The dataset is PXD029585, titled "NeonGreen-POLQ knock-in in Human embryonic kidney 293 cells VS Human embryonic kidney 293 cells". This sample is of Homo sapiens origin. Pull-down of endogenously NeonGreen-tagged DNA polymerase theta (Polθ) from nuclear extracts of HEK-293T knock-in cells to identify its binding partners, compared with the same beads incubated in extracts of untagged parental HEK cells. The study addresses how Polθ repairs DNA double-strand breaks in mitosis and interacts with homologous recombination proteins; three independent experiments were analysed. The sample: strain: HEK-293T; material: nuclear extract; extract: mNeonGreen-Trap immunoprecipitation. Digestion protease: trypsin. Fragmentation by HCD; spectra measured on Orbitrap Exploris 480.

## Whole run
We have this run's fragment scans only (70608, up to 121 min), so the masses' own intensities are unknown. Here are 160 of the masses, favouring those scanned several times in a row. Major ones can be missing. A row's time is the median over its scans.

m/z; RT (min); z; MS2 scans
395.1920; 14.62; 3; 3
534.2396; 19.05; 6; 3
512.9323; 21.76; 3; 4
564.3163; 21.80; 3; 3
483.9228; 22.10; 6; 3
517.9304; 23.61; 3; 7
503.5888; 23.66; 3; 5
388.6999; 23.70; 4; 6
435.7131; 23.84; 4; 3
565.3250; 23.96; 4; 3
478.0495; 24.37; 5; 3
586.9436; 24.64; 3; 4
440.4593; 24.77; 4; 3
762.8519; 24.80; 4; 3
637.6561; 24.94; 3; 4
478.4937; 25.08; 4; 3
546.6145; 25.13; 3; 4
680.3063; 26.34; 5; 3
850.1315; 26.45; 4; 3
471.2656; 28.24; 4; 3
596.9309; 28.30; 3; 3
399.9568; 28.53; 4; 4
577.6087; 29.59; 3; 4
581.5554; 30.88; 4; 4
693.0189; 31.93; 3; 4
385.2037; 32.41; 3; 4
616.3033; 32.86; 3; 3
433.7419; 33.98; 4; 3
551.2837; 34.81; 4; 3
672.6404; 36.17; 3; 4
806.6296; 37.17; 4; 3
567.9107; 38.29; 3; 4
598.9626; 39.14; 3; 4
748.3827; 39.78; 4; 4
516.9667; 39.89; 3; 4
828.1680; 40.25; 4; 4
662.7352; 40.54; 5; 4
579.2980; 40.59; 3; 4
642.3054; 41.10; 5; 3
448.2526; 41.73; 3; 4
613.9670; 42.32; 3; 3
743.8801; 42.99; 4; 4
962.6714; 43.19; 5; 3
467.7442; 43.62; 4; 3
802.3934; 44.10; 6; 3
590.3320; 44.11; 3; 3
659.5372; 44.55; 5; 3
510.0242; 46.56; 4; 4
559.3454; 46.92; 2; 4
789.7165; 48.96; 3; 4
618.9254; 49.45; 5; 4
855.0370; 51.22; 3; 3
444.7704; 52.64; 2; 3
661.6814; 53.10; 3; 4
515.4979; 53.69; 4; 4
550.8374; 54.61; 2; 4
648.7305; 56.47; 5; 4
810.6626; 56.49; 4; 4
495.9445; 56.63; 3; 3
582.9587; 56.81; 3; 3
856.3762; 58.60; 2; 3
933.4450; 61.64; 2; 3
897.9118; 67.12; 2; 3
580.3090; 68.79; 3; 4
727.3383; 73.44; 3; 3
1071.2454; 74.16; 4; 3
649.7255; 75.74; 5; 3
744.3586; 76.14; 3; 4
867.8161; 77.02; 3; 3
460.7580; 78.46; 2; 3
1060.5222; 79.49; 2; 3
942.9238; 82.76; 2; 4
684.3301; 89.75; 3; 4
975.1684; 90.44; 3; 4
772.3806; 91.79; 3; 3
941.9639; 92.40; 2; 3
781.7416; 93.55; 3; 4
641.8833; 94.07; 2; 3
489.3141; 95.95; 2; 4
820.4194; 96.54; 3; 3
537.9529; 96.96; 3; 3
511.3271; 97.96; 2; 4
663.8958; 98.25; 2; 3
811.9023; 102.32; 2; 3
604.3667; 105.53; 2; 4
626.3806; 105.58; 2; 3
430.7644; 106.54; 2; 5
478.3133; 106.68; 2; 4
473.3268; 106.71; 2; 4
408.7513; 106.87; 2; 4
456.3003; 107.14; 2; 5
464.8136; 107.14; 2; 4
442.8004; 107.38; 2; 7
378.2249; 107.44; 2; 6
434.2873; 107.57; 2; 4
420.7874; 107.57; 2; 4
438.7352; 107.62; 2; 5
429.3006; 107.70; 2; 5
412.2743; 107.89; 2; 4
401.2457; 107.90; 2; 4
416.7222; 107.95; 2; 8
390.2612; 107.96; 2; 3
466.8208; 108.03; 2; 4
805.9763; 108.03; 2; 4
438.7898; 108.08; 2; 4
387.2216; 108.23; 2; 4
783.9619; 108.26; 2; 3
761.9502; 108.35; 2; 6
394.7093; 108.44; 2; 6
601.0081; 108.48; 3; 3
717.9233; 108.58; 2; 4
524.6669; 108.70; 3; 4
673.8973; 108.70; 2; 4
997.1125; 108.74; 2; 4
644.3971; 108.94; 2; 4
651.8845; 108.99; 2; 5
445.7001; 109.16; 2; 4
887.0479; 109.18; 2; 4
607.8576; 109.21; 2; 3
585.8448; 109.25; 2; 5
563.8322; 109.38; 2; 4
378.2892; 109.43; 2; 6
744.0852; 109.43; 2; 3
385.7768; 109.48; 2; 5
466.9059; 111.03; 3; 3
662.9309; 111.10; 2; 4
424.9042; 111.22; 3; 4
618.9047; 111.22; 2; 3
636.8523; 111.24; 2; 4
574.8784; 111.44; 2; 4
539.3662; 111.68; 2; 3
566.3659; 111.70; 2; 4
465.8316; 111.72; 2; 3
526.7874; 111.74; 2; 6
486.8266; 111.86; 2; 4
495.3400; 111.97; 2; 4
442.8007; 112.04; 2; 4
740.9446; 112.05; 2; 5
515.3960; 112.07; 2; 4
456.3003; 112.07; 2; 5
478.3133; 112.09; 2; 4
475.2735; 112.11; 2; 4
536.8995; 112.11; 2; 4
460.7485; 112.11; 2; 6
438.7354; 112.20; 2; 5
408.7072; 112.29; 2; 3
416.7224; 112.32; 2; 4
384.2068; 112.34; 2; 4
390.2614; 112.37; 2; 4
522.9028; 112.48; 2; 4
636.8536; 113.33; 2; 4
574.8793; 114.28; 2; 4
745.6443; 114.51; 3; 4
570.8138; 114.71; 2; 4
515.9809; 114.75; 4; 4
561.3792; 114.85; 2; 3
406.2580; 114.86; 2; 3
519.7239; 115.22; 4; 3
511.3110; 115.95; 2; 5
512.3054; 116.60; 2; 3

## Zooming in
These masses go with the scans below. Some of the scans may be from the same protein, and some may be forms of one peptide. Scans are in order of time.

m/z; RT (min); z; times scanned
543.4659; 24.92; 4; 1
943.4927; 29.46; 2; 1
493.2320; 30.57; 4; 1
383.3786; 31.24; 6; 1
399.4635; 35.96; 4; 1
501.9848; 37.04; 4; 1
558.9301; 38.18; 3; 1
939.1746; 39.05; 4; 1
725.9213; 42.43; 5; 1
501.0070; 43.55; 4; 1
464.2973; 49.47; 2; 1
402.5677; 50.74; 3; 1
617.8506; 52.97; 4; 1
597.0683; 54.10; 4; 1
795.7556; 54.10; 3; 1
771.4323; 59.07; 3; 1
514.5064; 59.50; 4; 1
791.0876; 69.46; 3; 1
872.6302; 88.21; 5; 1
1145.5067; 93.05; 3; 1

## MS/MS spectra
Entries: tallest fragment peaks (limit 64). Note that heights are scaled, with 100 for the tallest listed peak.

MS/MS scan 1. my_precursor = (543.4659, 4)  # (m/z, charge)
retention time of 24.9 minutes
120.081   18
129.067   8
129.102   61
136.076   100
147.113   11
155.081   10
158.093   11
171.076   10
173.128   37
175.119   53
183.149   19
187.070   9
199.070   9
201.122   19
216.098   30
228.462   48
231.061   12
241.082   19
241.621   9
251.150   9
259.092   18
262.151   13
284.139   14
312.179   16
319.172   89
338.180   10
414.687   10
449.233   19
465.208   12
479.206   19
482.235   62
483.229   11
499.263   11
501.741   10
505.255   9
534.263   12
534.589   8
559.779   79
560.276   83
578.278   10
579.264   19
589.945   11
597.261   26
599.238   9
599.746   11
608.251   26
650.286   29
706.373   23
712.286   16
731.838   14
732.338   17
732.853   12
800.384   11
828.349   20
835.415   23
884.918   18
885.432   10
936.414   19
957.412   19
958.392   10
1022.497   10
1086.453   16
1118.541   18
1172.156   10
Sequences that fit: {"KFNHDGEEEEEDDDYGSR": "99%"}
Source protein: Zinc finger CCCH domain-containing protein 14 (ZC3H14, Q6PJT7)
Ion assignments:
175.12: y(1)
262.15: y(2)
319.17: y(3)
482.24: y(4)
241.62: y(4) 2+
597.26: y(5)
712.29: y(6)
414.69: b(7) 2+
957.41: b(8)
479.21: b(8) 2+
1086.45: b(9)
608.25: b(10) 2+
158.09: y(1)-NH3
465.21: y(4)-NH3
599.24: b(10)-H2O 2+
120.08: F immonium
136.08: Y immonium
Apparently also in the isolation window: LSGAAPAHSAADPWEKEHHR [z=4] - b(2) 201.12, y(2) 312.18, y(3) 449.23, y(4) 578.28, y(5) 706.37, y(6) 835.42, y(8) 1118.54

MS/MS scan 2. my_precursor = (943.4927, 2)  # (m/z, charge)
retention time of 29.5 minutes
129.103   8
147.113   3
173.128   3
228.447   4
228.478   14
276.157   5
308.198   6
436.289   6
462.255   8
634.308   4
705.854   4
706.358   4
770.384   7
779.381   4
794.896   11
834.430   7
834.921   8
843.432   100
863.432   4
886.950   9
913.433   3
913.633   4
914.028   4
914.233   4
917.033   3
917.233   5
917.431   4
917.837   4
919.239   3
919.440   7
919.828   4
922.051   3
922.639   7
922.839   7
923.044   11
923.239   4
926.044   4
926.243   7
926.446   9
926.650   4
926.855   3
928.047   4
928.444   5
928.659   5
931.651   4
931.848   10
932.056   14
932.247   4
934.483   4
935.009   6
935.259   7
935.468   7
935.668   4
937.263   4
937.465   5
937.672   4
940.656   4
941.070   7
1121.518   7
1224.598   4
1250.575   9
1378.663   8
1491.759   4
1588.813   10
Sequences that fit: {"ISPPIKEEETKGDSVEK": "99%"}
Source protein: Zinc finger CCCH domain-containing protein 14 (ZC3H14, Q6PJT7)
Ion assignments:
147.11: y(1)
276.16: y(2)
462.26: y(4)
634.31: y(6)
863.43: y(8)
1121.52: y(10)
1250.58: y(11)
1378.66: y(12)
1491.76: y(13)
1588.81: y(14)
794.90: y(14) 2+
843.43: y(15) 2+
886.95: y(16) 2+
129.10: y(1)-H2O
834.43: y(15)-H2O 2+
834.92: y(15)-NH3 2+
173.13: a(2)
934.48: precursor-H2O 2+
308.20: int(PPI)
436.29: int(PPIK)

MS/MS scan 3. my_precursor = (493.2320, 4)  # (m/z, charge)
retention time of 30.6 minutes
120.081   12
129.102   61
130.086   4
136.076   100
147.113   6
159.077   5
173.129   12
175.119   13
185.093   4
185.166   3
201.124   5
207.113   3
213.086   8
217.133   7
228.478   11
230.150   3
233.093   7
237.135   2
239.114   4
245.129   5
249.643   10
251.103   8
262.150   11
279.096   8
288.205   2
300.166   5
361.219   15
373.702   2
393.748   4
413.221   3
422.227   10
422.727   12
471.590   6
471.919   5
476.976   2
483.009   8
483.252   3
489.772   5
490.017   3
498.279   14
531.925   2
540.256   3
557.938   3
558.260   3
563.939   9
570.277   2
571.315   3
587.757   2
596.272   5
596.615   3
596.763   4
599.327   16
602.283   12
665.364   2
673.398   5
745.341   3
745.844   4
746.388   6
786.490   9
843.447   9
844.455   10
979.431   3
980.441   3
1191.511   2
Sequences that fit: {"YDAKCTKPDCPFTHVSR as its M+2 isotope": "90%"}
Source protein: Zinc finger CCCH domain-containing protein 14 (ZC3H14, Q6PJT7)
Ion assignments:
175.12: y(1)
262.15: y(2)
361.22: y(3)
498.28: y(4)
249.64: y(4) 2+
599.33: y(5)
300.17: y(5) 2+
746.39: y(6)
373.70: y(6) 2+
843.45: y(7)
422.23: y(7) 2+
745.84: y(13) 2+
563.94: y(15) 3+
602.28: y(16) 3+
279.10: b(2)
245.13: y(2)-NH3
413.22: y(7)-H2O 2+
251.10: a(2)
185.09: int(PD-CO)
213.09: int(PD)
230.15: int(TK)
237.14: int(HV)
239.11: int(TH)
120.08: F immonium
136.08: Y immonium
422.73: y(7) 2+ iso1
844.46: y(7) iso1

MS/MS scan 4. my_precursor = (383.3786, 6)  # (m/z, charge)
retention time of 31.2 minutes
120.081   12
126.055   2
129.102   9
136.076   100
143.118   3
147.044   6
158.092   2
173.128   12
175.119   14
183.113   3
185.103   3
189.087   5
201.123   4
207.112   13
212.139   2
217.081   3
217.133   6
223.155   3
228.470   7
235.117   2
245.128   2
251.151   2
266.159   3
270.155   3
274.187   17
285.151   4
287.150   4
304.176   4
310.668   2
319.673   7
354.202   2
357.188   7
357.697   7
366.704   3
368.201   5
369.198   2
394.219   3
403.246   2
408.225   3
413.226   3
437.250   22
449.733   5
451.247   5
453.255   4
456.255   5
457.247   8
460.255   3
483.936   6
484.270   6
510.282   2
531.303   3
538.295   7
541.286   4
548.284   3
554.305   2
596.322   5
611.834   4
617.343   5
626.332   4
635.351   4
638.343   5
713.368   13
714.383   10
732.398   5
Sequences that fit: {"FRVQVSEAGVHRPHVGGIHGR": "99%"}
Source protein: E3 ubiquitin-protein ligase UHRF2 (UHRF2, Q96PU4)
Ion assignments:
175.12: y(1)
369.20: y(3)
185.10: y(3) 2+
270.16: y(5) 2+
596.32: y(6)
611.83: y(11) 2+
408.23: y(11) 3+
460.26: y(13) 3+
483.94: y(14) 3+
304.18: b(2)
403.25: b(3)
531.30: b(4)
266.16: b(4) 2+
456.26: b(12) 3+
732.40: b(13) 2+
158.09: y(1)-NH3
287.15: b(2)-NH3
120.08: F immonium
484.27: y(14) 3+ iso1

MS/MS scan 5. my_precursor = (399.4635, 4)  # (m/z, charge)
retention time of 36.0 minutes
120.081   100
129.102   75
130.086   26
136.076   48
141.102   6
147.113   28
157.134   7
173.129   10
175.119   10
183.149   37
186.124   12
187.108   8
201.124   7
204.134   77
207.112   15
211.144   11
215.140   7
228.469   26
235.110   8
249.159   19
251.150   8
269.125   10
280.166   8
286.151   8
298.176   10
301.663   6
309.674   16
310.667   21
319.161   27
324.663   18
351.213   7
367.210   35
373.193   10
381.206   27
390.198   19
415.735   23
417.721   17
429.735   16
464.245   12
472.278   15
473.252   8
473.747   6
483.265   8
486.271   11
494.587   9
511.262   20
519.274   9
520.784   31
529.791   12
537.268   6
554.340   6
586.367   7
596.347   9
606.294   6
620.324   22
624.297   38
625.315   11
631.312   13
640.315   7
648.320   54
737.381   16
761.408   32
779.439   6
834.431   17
Sequences that fit: {"IERPGAHPLSFADGK": "99%"}
Source protein: E3 ubiquitin-protein ligase UHRF2 (UHRF2, Q96PU4)
Ion assignments:
147.11: y(1)
204.13: y(2)
319.16: y(3)
390.20: y(4)
537.27: y(5)
624.30: y(6)
737.38: y(7)
834.43: y(8)
417.72: y(8) 2+
494.59: y(14) 3+
761.41: b(7)
381.21: b(7) 2+
429.74: b(8) 2+
486.27: b(9) 2+
529.79: b(10) 2+
129.10: y(1)-H2O
130.09: y(1)-NH3
186.12: y(2)-H2O
187.11: y(2)-NH3
606.29: y(6)-H2O
520.78: b(10)-H2O 2+
215.14: a(2)
173.13: int(LS-CO)
183.15: int(PL-CO)
201.12: int(LS)
207.11: int(SF-CO)
211.14: int(PL)
235.11: int(SF)
280.17: int(PLS-H2O)
286.15: int(ER)
298.18: int(PLS)
631.31: int(PLSFAD)
120.08: F immonium

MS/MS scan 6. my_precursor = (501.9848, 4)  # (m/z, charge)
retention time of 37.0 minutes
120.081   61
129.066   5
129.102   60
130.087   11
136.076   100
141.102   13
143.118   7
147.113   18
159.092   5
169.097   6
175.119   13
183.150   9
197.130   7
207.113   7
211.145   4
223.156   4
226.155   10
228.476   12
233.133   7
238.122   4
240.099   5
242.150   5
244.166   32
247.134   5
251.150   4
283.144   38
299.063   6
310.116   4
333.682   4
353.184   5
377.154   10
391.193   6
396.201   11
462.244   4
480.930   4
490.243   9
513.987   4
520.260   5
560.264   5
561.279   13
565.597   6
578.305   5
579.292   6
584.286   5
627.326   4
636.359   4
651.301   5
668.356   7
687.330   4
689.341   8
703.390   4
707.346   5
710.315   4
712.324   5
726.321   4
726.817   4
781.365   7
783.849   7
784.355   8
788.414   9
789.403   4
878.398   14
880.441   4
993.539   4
Sequences that fit: {"YFPACKKM[Oxidation]ECPFYHPK": "90%"}
Source protein: Zinc finger CCCH domain-containing protein 14 (ZC3H14, Q6PJT7)
Ion assignments:
147.11: y(1)
244.17: y(2)
788.41: y(6)
565.60: y(14) 3+
129.10: y(1)-H2O
130.09: y(1)-NH3
226.16: y(2)-H2O
283.14: a(2)
141.10: int(PA-CO)
169.10: int(PA)
120.08: F immonium
136.08: Y immonium

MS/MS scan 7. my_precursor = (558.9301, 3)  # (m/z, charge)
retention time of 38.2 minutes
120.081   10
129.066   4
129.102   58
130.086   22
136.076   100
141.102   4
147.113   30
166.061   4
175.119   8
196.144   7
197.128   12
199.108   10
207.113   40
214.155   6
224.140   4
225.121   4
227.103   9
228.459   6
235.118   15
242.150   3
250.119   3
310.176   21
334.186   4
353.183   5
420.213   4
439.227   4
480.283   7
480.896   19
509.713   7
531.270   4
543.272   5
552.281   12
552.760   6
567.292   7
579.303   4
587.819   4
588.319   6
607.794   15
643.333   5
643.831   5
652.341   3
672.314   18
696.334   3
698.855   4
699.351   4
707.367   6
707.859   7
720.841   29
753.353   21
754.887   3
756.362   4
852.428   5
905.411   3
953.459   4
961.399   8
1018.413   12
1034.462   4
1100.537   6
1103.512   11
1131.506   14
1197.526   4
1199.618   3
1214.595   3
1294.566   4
Sequences that fit: {"YAPEEGNRYDGIYK": "99%"}
Source protein: E3 ubiquitin-protein ligase UHRF2 (UHRF2, Q96PU4)
Ion assignments:
147.11: y(1)
310.18: y(2)
480.28: y(4)
543.27: y(9) 2+
607.79: y(10) 2+
672.31: y(11) 2+
720.84: y(12) 2+
480.90: y(12) 3+
756.36: y(13) 2+
129.10: y(1)-H2O
130.09: y(1)-NH3
207.11: a(2)
199.11: int(PE-CO)
227.10: int(PE)
136.08: Y immonium

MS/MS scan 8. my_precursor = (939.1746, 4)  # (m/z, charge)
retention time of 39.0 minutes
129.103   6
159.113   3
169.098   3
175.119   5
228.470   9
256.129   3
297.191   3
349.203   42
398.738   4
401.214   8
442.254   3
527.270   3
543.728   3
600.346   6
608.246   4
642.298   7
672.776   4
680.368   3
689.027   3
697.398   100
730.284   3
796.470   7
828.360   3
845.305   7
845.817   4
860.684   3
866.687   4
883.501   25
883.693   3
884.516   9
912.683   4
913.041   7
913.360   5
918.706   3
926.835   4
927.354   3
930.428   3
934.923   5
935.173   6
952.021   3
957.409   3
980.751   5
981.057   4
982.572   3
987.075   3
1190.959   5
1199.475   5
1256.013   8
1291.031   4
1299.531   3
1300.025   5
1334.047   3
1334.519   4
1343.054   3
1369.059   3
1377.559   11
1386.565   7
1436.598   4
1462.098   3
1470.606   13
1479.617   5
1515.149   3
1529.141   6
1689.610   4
Against scan 1, the neutral mass is about 1582.83 Da heavier. Recurring here: that scan's b(8), b(10) 2+ and y(1).
Sequences that fit: {"KFNHDGEEEEEDDDYGSRTGSISSSVSVPAKPER": "99%"}
Source protein: Zinc finger CCCH domain-containing protein 14 (ZC3H14, Q6PJT7)
Ion assignments:
175.12: y(1)
401.21: y(3)
600.35: y(5)
697.40: y(6)
349.20: y(6) 2+
796.47: y(7)
398.74: y(7) 2+
883.50: y(8)
442.25: y(8) 2+
982.57: y(9)
689.03: y(20) 3+
527.27: b(4)
642.30: b(5)
828.36: b(7)
957.41: b(8)
543.73: b(9) 2+
608.25: b(10) 2+
672.78: b(11) 2+
730.28: b(12) 2+
1689.61: b(14)
845.31: b(14) 2+
926.84: b(15) 2+
1199.48: b(21) 2+
1256.01: b(22) 2+
1299.53: b(23) 2+
866.69: b(23) 3+
1343.05: b(24) 2+
1386.57: b(25) 2+
1479.62: b(27) 2+
1529.14: b(28) 2+
680.37: y(6)-NH3
1190.96: b(21)-NH3 2+
1291.03: b(23)-NH3 2+
1334.05: b(24)-H2O 2+
1334.52: b(24)-NH3 2+
1377.56: b(25)-H2O 2+
1470.61: b(27)-H2O 2+
934.92: precursor-NH3 4+
169.10: int(PA)
297.19: int(PAK)
935.17: precursor-NH3 4+ iso1
1300.03: b(23) 2+ iso1

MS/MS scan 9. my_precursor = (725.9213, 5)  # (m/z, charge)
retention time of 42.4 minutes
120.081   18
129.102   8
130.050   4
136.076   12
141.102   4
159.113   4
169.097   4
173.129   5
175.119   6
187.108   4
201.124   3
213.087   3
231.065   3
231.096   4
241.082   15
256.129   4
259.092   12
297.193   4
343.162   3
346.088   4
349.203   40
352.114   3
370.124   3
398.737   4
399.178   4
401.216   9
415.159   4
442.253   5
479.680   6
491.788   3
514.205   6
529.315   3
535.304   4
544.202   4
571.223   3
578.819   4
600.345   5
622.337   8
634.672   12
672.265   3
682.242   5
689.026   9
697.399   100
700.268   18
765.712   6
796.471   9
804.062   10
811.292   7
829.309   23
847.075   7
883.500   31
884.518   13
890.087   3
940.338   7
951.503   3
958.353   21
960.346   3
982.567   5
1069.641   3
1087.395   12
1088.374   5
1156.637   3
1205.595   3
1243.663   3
Against scan 8, this peptide measures about 128.10 Da lighter. The peaks in common include that scan's y(6), y(6) 2+, y(7), y(7) 2+, y(8), y(8) 2+, y(9) and y(20) 3+. Moved by the same mass, divided by the ion's charge: scan 8's b(4) to 399.18 (b(3) here), b(5) to 514.21 (b(4) here), b(7) to 700.27 (b(6) here), b(8) to 829.31 (b(7) here), b(9) 2+ to 479.68 (b(8) 2+ here).
Sequences that fit: {"FNHDGEEEEEDDDYGSRTGSISSSVSVPAKPER": "99%"}
Source protein: Zinc finger CCCH domain-containing protein 14 (ZC3H14, Q6PJT7)
Ion assignments:
175.12: y(1)
401.22: y(3)
600.35: y(5)
697.40: y(6)
349.20: y(6) 2+
796.47: y(7)
398.74: y(7) 2+
883.50: y(8)
442.25: y(8) 2+
982.57: y(9)
491.79: y(9) 2+
535.30: y(10) 2+
1156.64: y(11)
578.82: y(11) 2+
1243.66: y(12)
622.34: y(12) 2+
951.50: y(19) 2+
634.67: y(19) 3+
689.03: y(20) 3+
765.71: y(22) 3+
804.06: y(23) 3+
847.08: y(24) 3+
890.09: y(25) 3+
399.18: b(3)
514.21: b(4)
571.22: b(5)
700.27: b(6)
829.31: b(7)
415.16: b(7) 2+
958.35: b(8)
479.68: b(8) 2+
1087.40: b(9)
544.20: b(9) 2+
940.34: b(8)-H2O
141.10: int(PA-CO)
159.11: int(SV-CO)
169.10: int(PA)
173.13: int(SI-CO)
187.11: int(SV)
201.12: int(SI)
231.10: int(EE-CO)
241.08: int(EE-H2O)
259.09: int(EE)
297.19: int(PAK)
346.09: int(DDD)
120.08: F immonium
136.08: Y immonium

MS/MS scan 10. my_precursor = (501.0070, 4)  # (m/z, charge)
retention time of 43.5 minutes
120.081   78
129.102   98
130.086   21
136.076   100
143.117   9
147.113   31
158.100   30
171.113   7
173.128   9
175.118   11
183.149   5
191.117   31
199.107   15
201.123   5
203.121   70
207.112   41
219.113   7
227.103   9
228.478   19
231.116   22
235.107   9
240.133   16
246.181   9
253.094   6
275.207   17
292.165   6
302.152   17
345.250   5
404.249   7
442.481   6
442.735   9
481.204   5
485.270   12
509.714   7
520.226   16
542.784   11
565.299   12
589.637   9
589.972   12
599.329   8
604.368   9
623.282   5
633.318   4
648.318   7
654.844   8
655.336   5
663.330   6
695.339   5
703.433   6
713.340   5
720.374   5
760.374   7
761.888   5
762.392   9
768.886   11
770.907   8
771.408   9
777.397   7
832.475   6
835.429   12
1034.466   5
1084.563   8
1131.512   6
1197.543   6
Against scan 7, this peptide measures about 326.23 Da heavier. Shared peaks include scan 7's y(1). Moved by the same mass, divided by the ion's charge: that scan's y(10) 2+ to 770.91 (y(13) 2+ here), y(11) 2+ to 835.43 (y(14) 2+ here), y(12) 3+ to 589.64 (y(15) 3+ here).
Sequences that fit: {"YAPEEGNRYDGIYKVVK": "90%"}
Source protein: E3 ubiquitin-protein ligase UHRF2 (UHRF2, Q96PU4)
Ion assignments:
147.11: y(1)
246.18: y(2)
345.25: y(3)
173.13: y(3) 2+
770.91: y(13) 2+
835.43: y(14) 2+
589.64: y(15) 3+
442.48: y(15) 4+
235.11: b(2)
129.10: y(1)-H2O
130.09: y(1)-NH3
762.39: y(13)-NH3 2+
207.11: a(2)
136.08: Y immonium
442.74: y(15) 4+ iso1
589.97: y(15) 3+ iso1
771.41: y(13) 2+ iso1

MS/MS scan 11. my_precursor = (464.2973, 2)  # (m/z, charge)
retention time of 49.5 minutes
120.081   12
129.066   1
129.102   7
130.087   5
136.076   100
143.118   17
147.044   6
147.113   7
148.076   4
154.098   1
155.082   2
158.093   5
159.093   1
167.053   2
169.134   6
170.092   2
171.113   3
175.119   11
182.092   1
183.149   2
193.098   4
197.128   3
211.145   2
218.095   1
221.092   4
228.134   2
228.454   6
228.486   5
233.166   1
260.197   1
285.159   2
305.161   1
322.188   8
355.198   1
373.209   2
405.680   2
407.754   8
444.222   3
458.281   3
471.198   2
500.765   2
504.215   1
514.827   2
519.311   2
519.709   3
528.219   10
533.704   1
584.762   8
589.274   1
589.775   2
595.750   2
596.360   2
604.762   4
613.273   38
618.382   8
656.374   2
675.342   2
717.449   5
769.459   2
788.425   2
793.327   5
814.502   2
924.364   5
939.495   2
Sequences that fit: {"LPVVSSVVK": "90%"}
Source protein: Zinc finger CCCH domain-containing protein 14 (ZC3H14, Q6PJT7)
Ion assignments:
147.11: y(1)
519.31: y(5)
618.38: y(6)
717.45: y(7)
814.50: y(8)
407.75: y(8) 2+
211.15: b(2)
129.10: y(1)-H2O
130.09: y(1)-NH3
183.15: a(2)

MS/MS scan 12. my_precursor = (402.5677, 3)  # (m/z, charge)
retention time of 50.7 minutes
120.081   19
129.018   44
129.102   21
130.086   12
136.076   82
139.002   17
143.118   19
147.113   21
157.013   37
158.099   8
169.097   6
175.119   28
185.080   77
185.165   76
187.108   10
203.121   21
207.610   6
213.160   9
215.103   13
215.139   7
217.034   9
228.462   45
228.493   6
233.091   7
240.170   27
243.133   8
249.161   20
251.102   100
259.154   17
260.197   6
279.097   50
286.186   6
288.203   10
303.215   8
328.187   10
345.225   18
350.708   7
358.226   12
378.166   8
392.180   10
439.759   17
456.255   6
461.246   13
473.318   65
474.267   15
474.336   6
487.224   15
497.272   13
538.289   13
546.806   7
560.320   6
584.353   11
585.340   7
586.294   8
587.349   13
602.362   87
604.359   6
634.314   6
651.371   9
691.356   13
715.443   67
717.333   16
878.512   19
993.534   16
Sequences that fit: {"LVDYLEGIRK": "99%"}
Source protein: Cytochrome c oxidase assembly factor 7 (COA7, Q96BR5)
Ion assignments:
147.11: y(1)
303.22: y(2)
473.32: y(4)
602.36: y(5)
715.44: y(6)
358.23: y(6) 2+
878.51: y(7)
439.76: y(7) 2+
993.53: y(8)
497.27: y(8) 2+
546.81: y(9) 2+
213.16: b(2)
328.19: b(3)
129.10: y(1)-H2O
130.09: y(1)-NH3
286.19: y(2)-NH3
584.35: y(5)-H2O
585.34: y(5)-NH3
538.29: y(9)-NH3 2+
185.17: a(2)
187.11: int(VD-CO)
215.10: int(VD)
215.14: int(LE-CO)
243.13: int(LE)
251.10: int(DY-CO)
279.10: int(DY)
378.17: int(VDY)
392.18: int(DYL)
456.26: int(EGIR)
136.08: Y immonium

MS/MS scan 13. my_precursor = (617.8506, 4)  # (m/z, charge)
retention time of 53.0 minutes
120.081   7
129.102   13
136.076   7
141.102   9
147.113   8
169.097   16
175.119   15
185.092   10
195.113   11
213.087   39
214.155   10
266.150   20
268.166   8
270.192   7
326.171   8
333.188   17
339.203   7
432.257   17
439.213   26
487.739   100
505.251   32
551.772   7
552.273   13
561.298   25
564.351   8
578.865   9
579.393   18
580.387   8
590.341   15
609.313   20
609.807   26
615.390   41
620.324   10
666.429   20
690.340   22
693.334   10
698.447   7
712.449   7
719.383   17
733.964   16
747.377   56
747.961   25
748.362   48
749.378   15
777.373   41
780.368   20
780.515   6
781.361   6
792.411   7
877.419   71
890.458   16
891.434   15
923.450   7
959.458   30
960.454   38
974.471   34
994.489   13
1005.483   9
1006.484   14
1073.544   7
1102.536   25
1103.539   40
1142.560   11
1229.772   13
Sequences that fit: {"RIPVLSPKPAVAPPAPPSSSQLCR": "90%"}
Source protein: Zinc finger CCCH domain-containing protein 14 (ZC3H14, Q6PJT7)
Ion assignments:
175.12: y(1)
693.33: y(6)
780.37: y(7)
877.42: y(8)
439.21: y(8) 2+
974.47: y(9)
487.74: y(9) 2+
1142.56: y(11)
270.19: b(2)
579.39: b(5)
666.43: b(6)
1229.77: b(12)
615.39: b(12) 2+
747.96: b(15) 2+
266.15: int(APP)
268.17: int(PAV)
339.20: int(PAVA)
564.35: int(PKPAVA)
Apparently also in the isolation window: RGYQLEPDLSEEVSAR [z=3] - y(3) 333.19, y(4) 432.26, b(4) 505.25, y(5) 561.30, y(6) 690.34, b(6) 747.38, y(7) 777.37, y(8) 890.46, b(8) 959.46, y(9) 1005.48, y(10) 1102.54

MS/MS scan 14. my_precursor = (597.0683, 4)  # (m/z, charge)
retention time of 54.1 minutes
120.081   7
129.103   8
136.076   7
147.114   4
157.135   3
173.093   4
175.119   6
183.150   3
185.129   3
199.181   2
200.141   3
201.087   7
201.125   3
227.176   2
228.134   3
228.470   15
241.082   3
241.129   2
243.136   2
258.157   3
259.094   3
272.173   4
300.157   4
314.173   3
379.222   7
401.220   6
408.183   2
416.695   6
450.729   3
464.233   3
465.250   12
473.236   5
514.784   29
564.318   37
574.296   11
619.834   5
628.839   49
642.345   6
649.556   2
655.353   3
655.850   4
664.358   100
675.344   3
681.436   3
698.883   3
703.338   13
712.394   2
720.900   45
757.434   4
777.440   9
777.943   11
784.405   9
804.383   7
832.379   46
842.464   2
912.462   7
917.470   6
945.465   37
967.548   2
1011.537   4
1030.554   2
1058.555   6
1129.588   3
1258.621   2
Sequences that fit: {"TRTSQEELLAEVVQGQSRTPR": "99%"}
Source protein: Zinc finger CCCH domain-containing protein 14 (ZC3H14, Q6PJT7)
Ion assignments:
175.12: y(1)
272.17: y(2)
401.22: y(7) 2+
465.25: y(8) 2+
514.78: y(9) 2+
564.32: y(10) 2+
628.84: y(11) 2+
664.36: y(12) 2+
720.90: y(13) 2+
777.44: y(14) 2+
258.16: b(2)
574.30: b(5)
703.34: b(6)
832.38: b(7)
416.70: b(7) 2+
945.47: b(8)
473.24: b(8) 2+
1058.56: b(9)
1129.59: b(10)
1258.62: b(11)
784.41: y(7)-NH3
912.46: y(8)-NH3
1011.54: y(9)-NH3
619.83: y(11)-H2O 2+
655.35: y(12)-H2O 2+
655.85: y(12)-NH3 2+
712.39: y(13)-NH3 2+
241.13: b(2)-NH3
408.18: b(7)-NH3 2+
464.23: b(8)-H2O 2+
675.34: a(6)
804.38: a(7)
917.47: a(8)
1030.55: a(9)
157.14: int(LA-CO)
173.09: int(AE-CO)
185.13: int(LA)
199.18: int(LL-CO)
200.14: int(VQ-CO)
201.09: int(AE)
227.18: int(LL)
228.13: int(VQ)
241.08: int(EE-H2O)
243.14: int(EL)
259.09: int(EE)
300.16: int(AEV)
314.17: int(LAE)
777.94: y(14) 2+ iso1

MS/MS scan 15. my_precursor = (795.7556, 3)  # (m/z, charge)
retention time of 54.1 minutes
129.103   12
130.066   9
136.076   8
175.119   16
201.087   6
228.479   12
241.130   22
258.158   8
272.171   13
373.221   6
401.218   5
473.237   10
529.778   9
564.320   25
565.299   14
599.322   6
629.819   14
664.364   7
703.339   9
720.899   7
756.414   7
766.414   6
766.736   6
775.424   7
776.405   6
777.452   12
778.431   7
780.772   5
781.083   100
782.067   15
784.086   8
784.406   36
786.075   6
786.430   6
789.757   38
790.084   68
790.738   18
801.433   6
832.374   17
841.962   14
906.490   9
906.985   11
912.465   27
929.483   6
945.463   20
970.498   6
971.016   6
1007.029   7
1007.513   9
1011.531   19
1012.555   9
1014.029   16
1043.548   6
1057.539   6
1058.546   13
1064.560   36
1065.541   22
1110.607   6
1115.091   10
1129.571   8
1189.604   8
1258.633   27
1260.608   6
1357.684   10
Same neutral mass as scan 14, in a different charge state and at about the same time. The peaks in common include scan 14's b(11), y(1), y(2), y(7) 2+, y(10) 2+, y(12) 2+, y(13) 2+ and y(14) 2+.
Sequences that fit: {"TRTSQEELLAEVVQGQSRTPR": "99%"}
Source protein: Zinc finger CCCH domain-containing protein 14 (ZC3H14, Q6PJT7)
Ion assignments:
175.12: y(1)
272.17: y(2)
373.22: y(3)
801.43: y(7)
401.22: y(7) 2+
929.48: y(8)
564.32: y(10) 2+
664.36: y(12) 2+
720.90: y(13) 2+
777.45: y(14) 2+
841.96: y(15) 2+
906.49: y(16) 2+
970.50: y(17) 2+
1014.03: y(18) 2+
1064.56: y(19) 2+
258.16: b(2)
703.34: b(6)
832.37: b(7)
945.46: b(8)
473.24: b(8) 2+
1058.55: b(9)
529.78: b(9) 2+
1129.57: b(10)
565.30: b(10) 2+
1258.63: b(11)
629.82: b(11) 2+
1357.68: b(12)
1007.03: b(18) 2+
1057.54: b(19) 2+
599.32: y(5)-NH3
784.41: y(7)-NH3
912.47: y(8)-NH3
1011.53: y(9)-NH3
1110.61: y(10)-NH3
241.13: b(2)-NH3
789.76: precursor-H2O 3+
790.08: precursor-NH3 3+
201.09: int(AE)
906.99: y(16) 2+ iso1

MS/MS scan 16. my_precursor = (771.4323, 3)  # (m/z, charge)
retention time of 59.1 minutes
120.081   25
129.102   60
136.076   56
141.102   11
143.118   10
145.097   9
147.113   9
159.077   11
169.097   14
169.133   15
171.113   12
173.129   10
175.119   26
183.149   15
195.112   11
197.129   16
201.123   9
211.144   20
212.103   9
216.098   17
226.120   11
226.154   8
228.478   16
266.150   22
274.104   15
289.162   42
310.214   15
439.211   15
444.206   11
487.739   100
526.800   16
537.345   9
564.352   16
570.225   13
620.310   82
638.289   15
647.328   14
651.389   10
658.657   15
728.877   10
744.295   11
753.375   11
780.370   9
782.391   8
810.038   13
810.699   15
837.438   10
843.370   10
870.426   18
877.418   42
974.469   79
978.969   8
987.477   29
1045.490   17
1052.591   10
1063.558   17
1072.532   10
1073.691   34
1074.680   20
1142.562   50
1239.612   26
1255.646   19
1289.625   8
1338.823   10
Against scan 13, this peptide measures about 156.10 Da lighter. Recurring here: scan 13's y(1), y(7), y(8), y(8) 2+, y(9), y(9) 2+ and y(11). Moved by the same mass, divided by the ion's charge: that scan's b(12) to 1073.69 (b(11) here), b(12) 2+ to 537.35 (b(11) 2+ here).
Sequences that fit: {"IPVLSPKPAVAPPAPPSSSQLCR": "90%"}
Source protein: Zinc finger CCCH domain-containing protein 14 (ZC3H14, Q6PJT7)
Ion assignments:
175.12: y(1)
780.37: y(7)
877.42: y(8)
439.21: y(8) 2+
974.47: y(9)
487.74: y(9) 2+
1045.49: y(10)
1142.56: y(11)
1239.61: y(12)
620.31: y(12) 2+
211.14: b(2)
310.21: b(3)
1073.69: b(11)
537.35: b(11) 2+
1338.82: b(14)
647.33: y(13)-NH3 2+
183.15: a(2)
141.10: int(PA-CO)
143.12: int(AV-CO)
169.10: int(PA)
169.13: int(PV-CO)
171.11: int(AV)
173.13: int(LS-CO)
195.11: int(PP)
197.13: int(PV)
201.12: int(LS)
216.10: int(SQ)
226.15: int(PK)
266.15: int(APP)
564.35: int(PKPAVA)

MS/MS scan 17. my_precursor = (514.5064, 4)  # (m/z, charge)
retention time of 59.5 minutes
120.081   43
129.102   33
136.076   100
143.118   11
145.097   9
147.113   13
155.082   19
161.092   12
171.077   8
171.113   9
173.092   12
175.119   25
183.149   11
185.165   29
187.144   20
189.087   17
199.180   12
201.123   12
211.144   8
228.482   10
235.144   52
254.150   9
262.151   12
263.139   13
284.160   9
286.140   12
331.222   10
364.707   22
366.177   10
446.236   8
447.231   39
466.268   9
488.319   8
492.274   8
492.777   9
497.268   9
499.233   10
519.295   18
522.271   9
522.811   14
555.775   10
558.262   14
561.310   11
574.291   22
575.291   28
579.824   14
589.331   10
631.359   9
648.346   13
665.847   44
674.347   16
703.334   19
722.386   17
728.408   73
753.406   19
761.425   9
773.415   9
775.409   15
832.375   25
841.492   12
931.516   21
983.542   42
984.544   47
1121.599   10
Compared with scan 14, the neutral mass is about 330.25 Da lighter. Shared peaks include scan 14's b(5), b(6), b(7) and y(1). Shifted by that mass, divided by the ion's charge: that scan's y(12) 2+ to 499.23 (y(9) 2+ here), y(13) 2+ to 555.78 (y(10) 2+ here).
Sequences that fit: {"TRTSQEELLAEVVQGQSR plus an aluminium ion in place of three protons (+23.958 Da), site not determined": "90%"}
Source protein: Zinc finger CCCH domain-containing protein 14 (ZC3H14, Q6PJT7)
Ion assignments:
175.12: y(1)
262.15: y(2)
447.23: y(4)
575.29: y(5)
674.35: y(6)
773.42: y(7)
499.23: y(9) 2+
555.78: y(10) 2+
446.24: b(4)
574.29: b(5)
703.33: b(6)
832.38: b(7)
558.26: y(5)-NH3

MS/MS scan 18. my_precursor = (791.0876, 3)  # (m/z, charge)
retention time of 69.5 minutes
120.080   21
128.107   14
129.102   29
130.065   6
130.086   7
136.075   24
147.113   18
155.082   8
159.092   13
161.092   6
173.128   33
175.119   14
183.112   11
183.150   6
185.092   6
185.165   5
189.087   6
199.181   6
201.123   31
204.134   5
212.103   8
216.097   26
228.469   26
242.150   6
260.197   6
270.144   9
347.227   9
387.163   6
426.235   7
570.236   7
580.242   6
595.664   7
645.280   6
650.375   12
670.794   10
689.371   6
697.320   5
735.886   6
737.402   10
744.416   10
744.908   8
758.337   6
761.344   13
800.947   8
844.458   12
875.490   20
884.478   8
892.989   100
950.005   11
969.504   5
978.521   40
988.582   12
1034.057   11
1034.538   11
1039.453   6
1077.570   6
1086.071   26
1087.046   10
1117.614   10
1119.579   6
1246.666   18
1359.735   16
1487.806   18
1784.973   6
Sequences that fit: {"VTSQGNPSIQLEELGSRVESLK": "99%"}
Source protein: Methylcytosine dioxygenase TET1 (TET1, Q8NFU7)
Ion assignments:
147.11: y(1)
260.20: y(2)
347.23: y(3)
875.49: y(8)
988.58: y(9)
1117.61: y(10)
1246.67: y(11)
1359.74: y(12)
1487.81: y(13)
744.42: y(13) 2+
800.95: y(14) 2+
844.46: y(15) 2+
1784.97: y(16)
892.99: y(16) 2+
950.01: y(17) 2+
978.52: y(18) 2+
1086.07: y(20) 2+
201.12: b(2)
129.10: y(1)-H2O
130.09: y(1)-NH3
735.89: y(13)-NH3 2+
884.48: y(16)-NH3 2+
969.50: y(18)-H2O 2+
1077.57: y(20)-NH3 2+
183.11: b(2)-H2O
270.14: b(3)-H2O
173.13: a(2)
161.09: int(TS-CO)
185.09: int(PS)
189.09: int(TS)
212.10: int(NP)
216.10: int(SQ)
242.15: int(IQ)
387.16: int(SQGN)
426.24: int(PSIQ)

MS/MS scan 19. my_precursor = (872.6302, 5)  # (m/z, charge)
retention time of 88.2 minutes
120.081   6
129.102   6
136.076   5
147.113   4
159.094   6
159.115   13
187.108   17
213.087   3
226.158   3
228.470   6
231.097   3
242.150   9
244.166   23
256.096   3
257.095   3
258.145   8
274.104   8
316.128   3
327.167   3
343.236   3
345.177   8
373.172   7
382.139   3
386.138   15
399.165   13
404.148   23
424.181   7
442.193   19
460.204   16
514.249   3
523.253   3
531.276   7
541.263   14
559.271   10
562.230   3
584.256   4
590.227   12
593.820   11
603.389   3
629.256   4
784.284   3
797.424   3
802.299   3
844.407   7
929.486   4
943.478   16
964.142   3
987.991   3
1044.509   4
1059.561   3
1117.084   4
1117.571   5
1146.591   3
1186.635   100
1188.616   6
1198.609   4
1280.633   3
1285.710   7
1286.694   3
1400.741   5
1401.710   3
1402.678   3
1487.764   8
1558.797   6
Sequences that fit: {"LQIDPVMAETLQMSQDYYDMESMVHADTRSFILKKPK": "60%"}
Source protein: Zinc finger CCCH domain-containing protein 14 (ZC3H14, Q6PJT7), if the peptide is right
Ion assignments:
147.11: y(1)
244.17: y(2)
1059.56: y(18) 2+
1117.08: y(19) 2+
1198.61: y(20) 2+
242.15: b(2)
797.42: b(7)
129.10: y(1)-H2O
120.08: F immonium
136.08: Y immonium
Apparently also in the isolation window: SVASDVPEELDFLVPK [z=2] - b(2) 187.11, b(3) 258.15, y(3) 343.24, b(4) 345.18, b(5) 460.20, b(6) 559.27, y(5) 603.39, y(10) 1186.64, y(11) 1285.71, y(12) 1400.74, b(13) 1402.68, y(13) 1487.76, y(14) 1558.80

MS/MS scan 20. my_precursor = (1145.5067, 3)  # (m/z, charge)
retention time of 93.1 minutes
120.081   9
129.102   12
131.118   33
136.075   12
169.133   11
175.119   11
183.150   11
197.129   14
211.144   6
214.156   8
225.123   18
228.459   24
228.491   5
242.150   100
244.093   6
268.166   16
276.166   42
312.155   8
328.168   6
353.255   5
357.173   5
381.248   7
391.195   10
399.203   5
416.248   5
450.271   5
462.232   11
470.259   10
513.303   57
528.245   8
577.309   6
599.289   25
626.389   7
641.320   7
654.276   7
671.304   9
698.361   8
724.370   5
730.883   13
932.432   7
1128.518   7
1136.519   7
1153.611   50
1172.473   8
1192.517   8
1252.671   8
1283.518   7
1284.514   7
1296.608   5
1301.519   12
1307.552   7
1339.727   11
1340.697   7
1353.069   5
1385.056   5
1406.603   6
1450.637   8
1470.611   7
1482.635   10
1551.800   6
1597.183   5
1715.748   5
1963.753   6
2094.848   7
Sequences that fit: {"LQIDPVMAETLQMSQDYYDMESM[Oxidation]VHADTR as its M+1 isotope": "85%"}
Source protein: Zinc finger CCCH domain-containing protein 14 (ZC3H14, Q6PJT7)
Ion assignments:
175.12: y(1)
276.17: y(2)
391.20: y(3)
462.23: y(4)
599.29: y(5)
698.36: y(6)
932.43: y(8)
1192.52: y(10)
1307.55: y(11)
654.28: y(11) 2+
1470.61: y(12)
1963.75: y(16)
2094.85: y(17)
1283.52: y(21) 2+
1482.64: y(25) 2+
242.15: b(2)
470.26: b(4)
1128.52: y(10)-CH4SO
1406.60: y(12)-CH4SO
1450.64: y(25)-CH4SO 2+
225.12: b(2)-NH3
214.16: a(2)
169.13: int(PV-CO)
197.13: int(PV)
244.09: int(QD)
312.16: int(DPV)
328.17: int(PVM)
136.08: Y immonium

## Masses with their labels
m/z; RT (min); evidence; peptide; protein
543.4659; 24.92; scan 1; KFNHDGEEEEEDDDYGSR; ZC3H14
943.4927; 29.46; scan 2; ISPPIKEEETKGDSVEK; ZC3H14
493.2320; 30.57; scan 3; YDAKCTKPDCPFTHVSR as its M+2 isotope; ZC3H14
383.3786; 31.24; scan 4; FRVQVSEAGVHRPHVGGIHGR; UHRF2
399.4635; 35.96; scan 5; IERPGAHPLSFADGK; UHRF2
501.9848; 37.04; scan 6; YFPACKKM[Oxidation]ECPFYHPK; ZC3H14
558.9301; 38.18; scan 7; YAPEEGNRYDGIYK; UHRF2
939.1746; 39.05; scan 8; KFNHDGEEEEEDDDYGSRTGSISSSVSVPAKPER; ZC3H14
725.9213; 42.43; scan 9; FNHDGEEEEEDDDYGSRTGSISSSVSVPAKPER; ZC3H14
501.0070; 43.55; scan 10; YAPEEGNRYDGIYKVVK; UHRF2
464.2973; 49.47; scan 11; LPVVSSVVK; ZC3H14
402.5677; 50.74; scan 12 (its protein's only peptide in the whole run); LVDYLEGIRK; COA7 (rests on one peptide)
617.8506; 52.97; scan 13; RIPVLSPKPAVAPPAPPSSSQLCR; ZC3H14
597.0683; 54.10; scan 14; TRTSQEELLAEVVQGQSRTPR; ZC3H14
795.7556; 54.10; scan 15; TRTSQEELLAEVVQGQSRTPR; ZC3H14
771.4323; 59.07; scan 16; IPVLSPKPAVAPPAPPSSSQLCR; ZC3H14
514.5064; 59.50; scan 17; TRTSQEELLAEVVQGQSR with an aluminium ion in place of three protons (+23.958 Da) (unlocalised); ZC3H14
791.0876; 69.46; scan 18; VTSQGNPSIQLEELGSRVESLK; TET1
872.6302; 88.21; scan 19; LQIDPVMAETLQMSQDYYDMESMVHADTRSFILKKPK (uncertain); ZC3H14, if the peptide is right
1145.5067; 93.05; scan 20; LQIDPVMAETLQMSQDYYDMESM[Oxidation]VHADTR as its M+1 isotope; ZC3H14

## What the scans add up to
- Scans 1, 2, 3, 6, 8, 9, 11, 13, 14, 15, 16, 17 and 20: 12 peptides of Zinc finger CCCH domain-containing protein 14 (ZC3H14, Q6PJT7). These scans cover residues 296-304, 307-340, 387-424, 437-465 and 643-699 of its 736 residues. Scan 19 may belong here too.
- Scans 4, 5, 7 and 10: 4 peptides of E3 ubiquitin-protein ligase UHRF2 (UHRF2, Q96PU4). These scans cover residues 308-322, 461-481 and 576-592 of its 802 residues.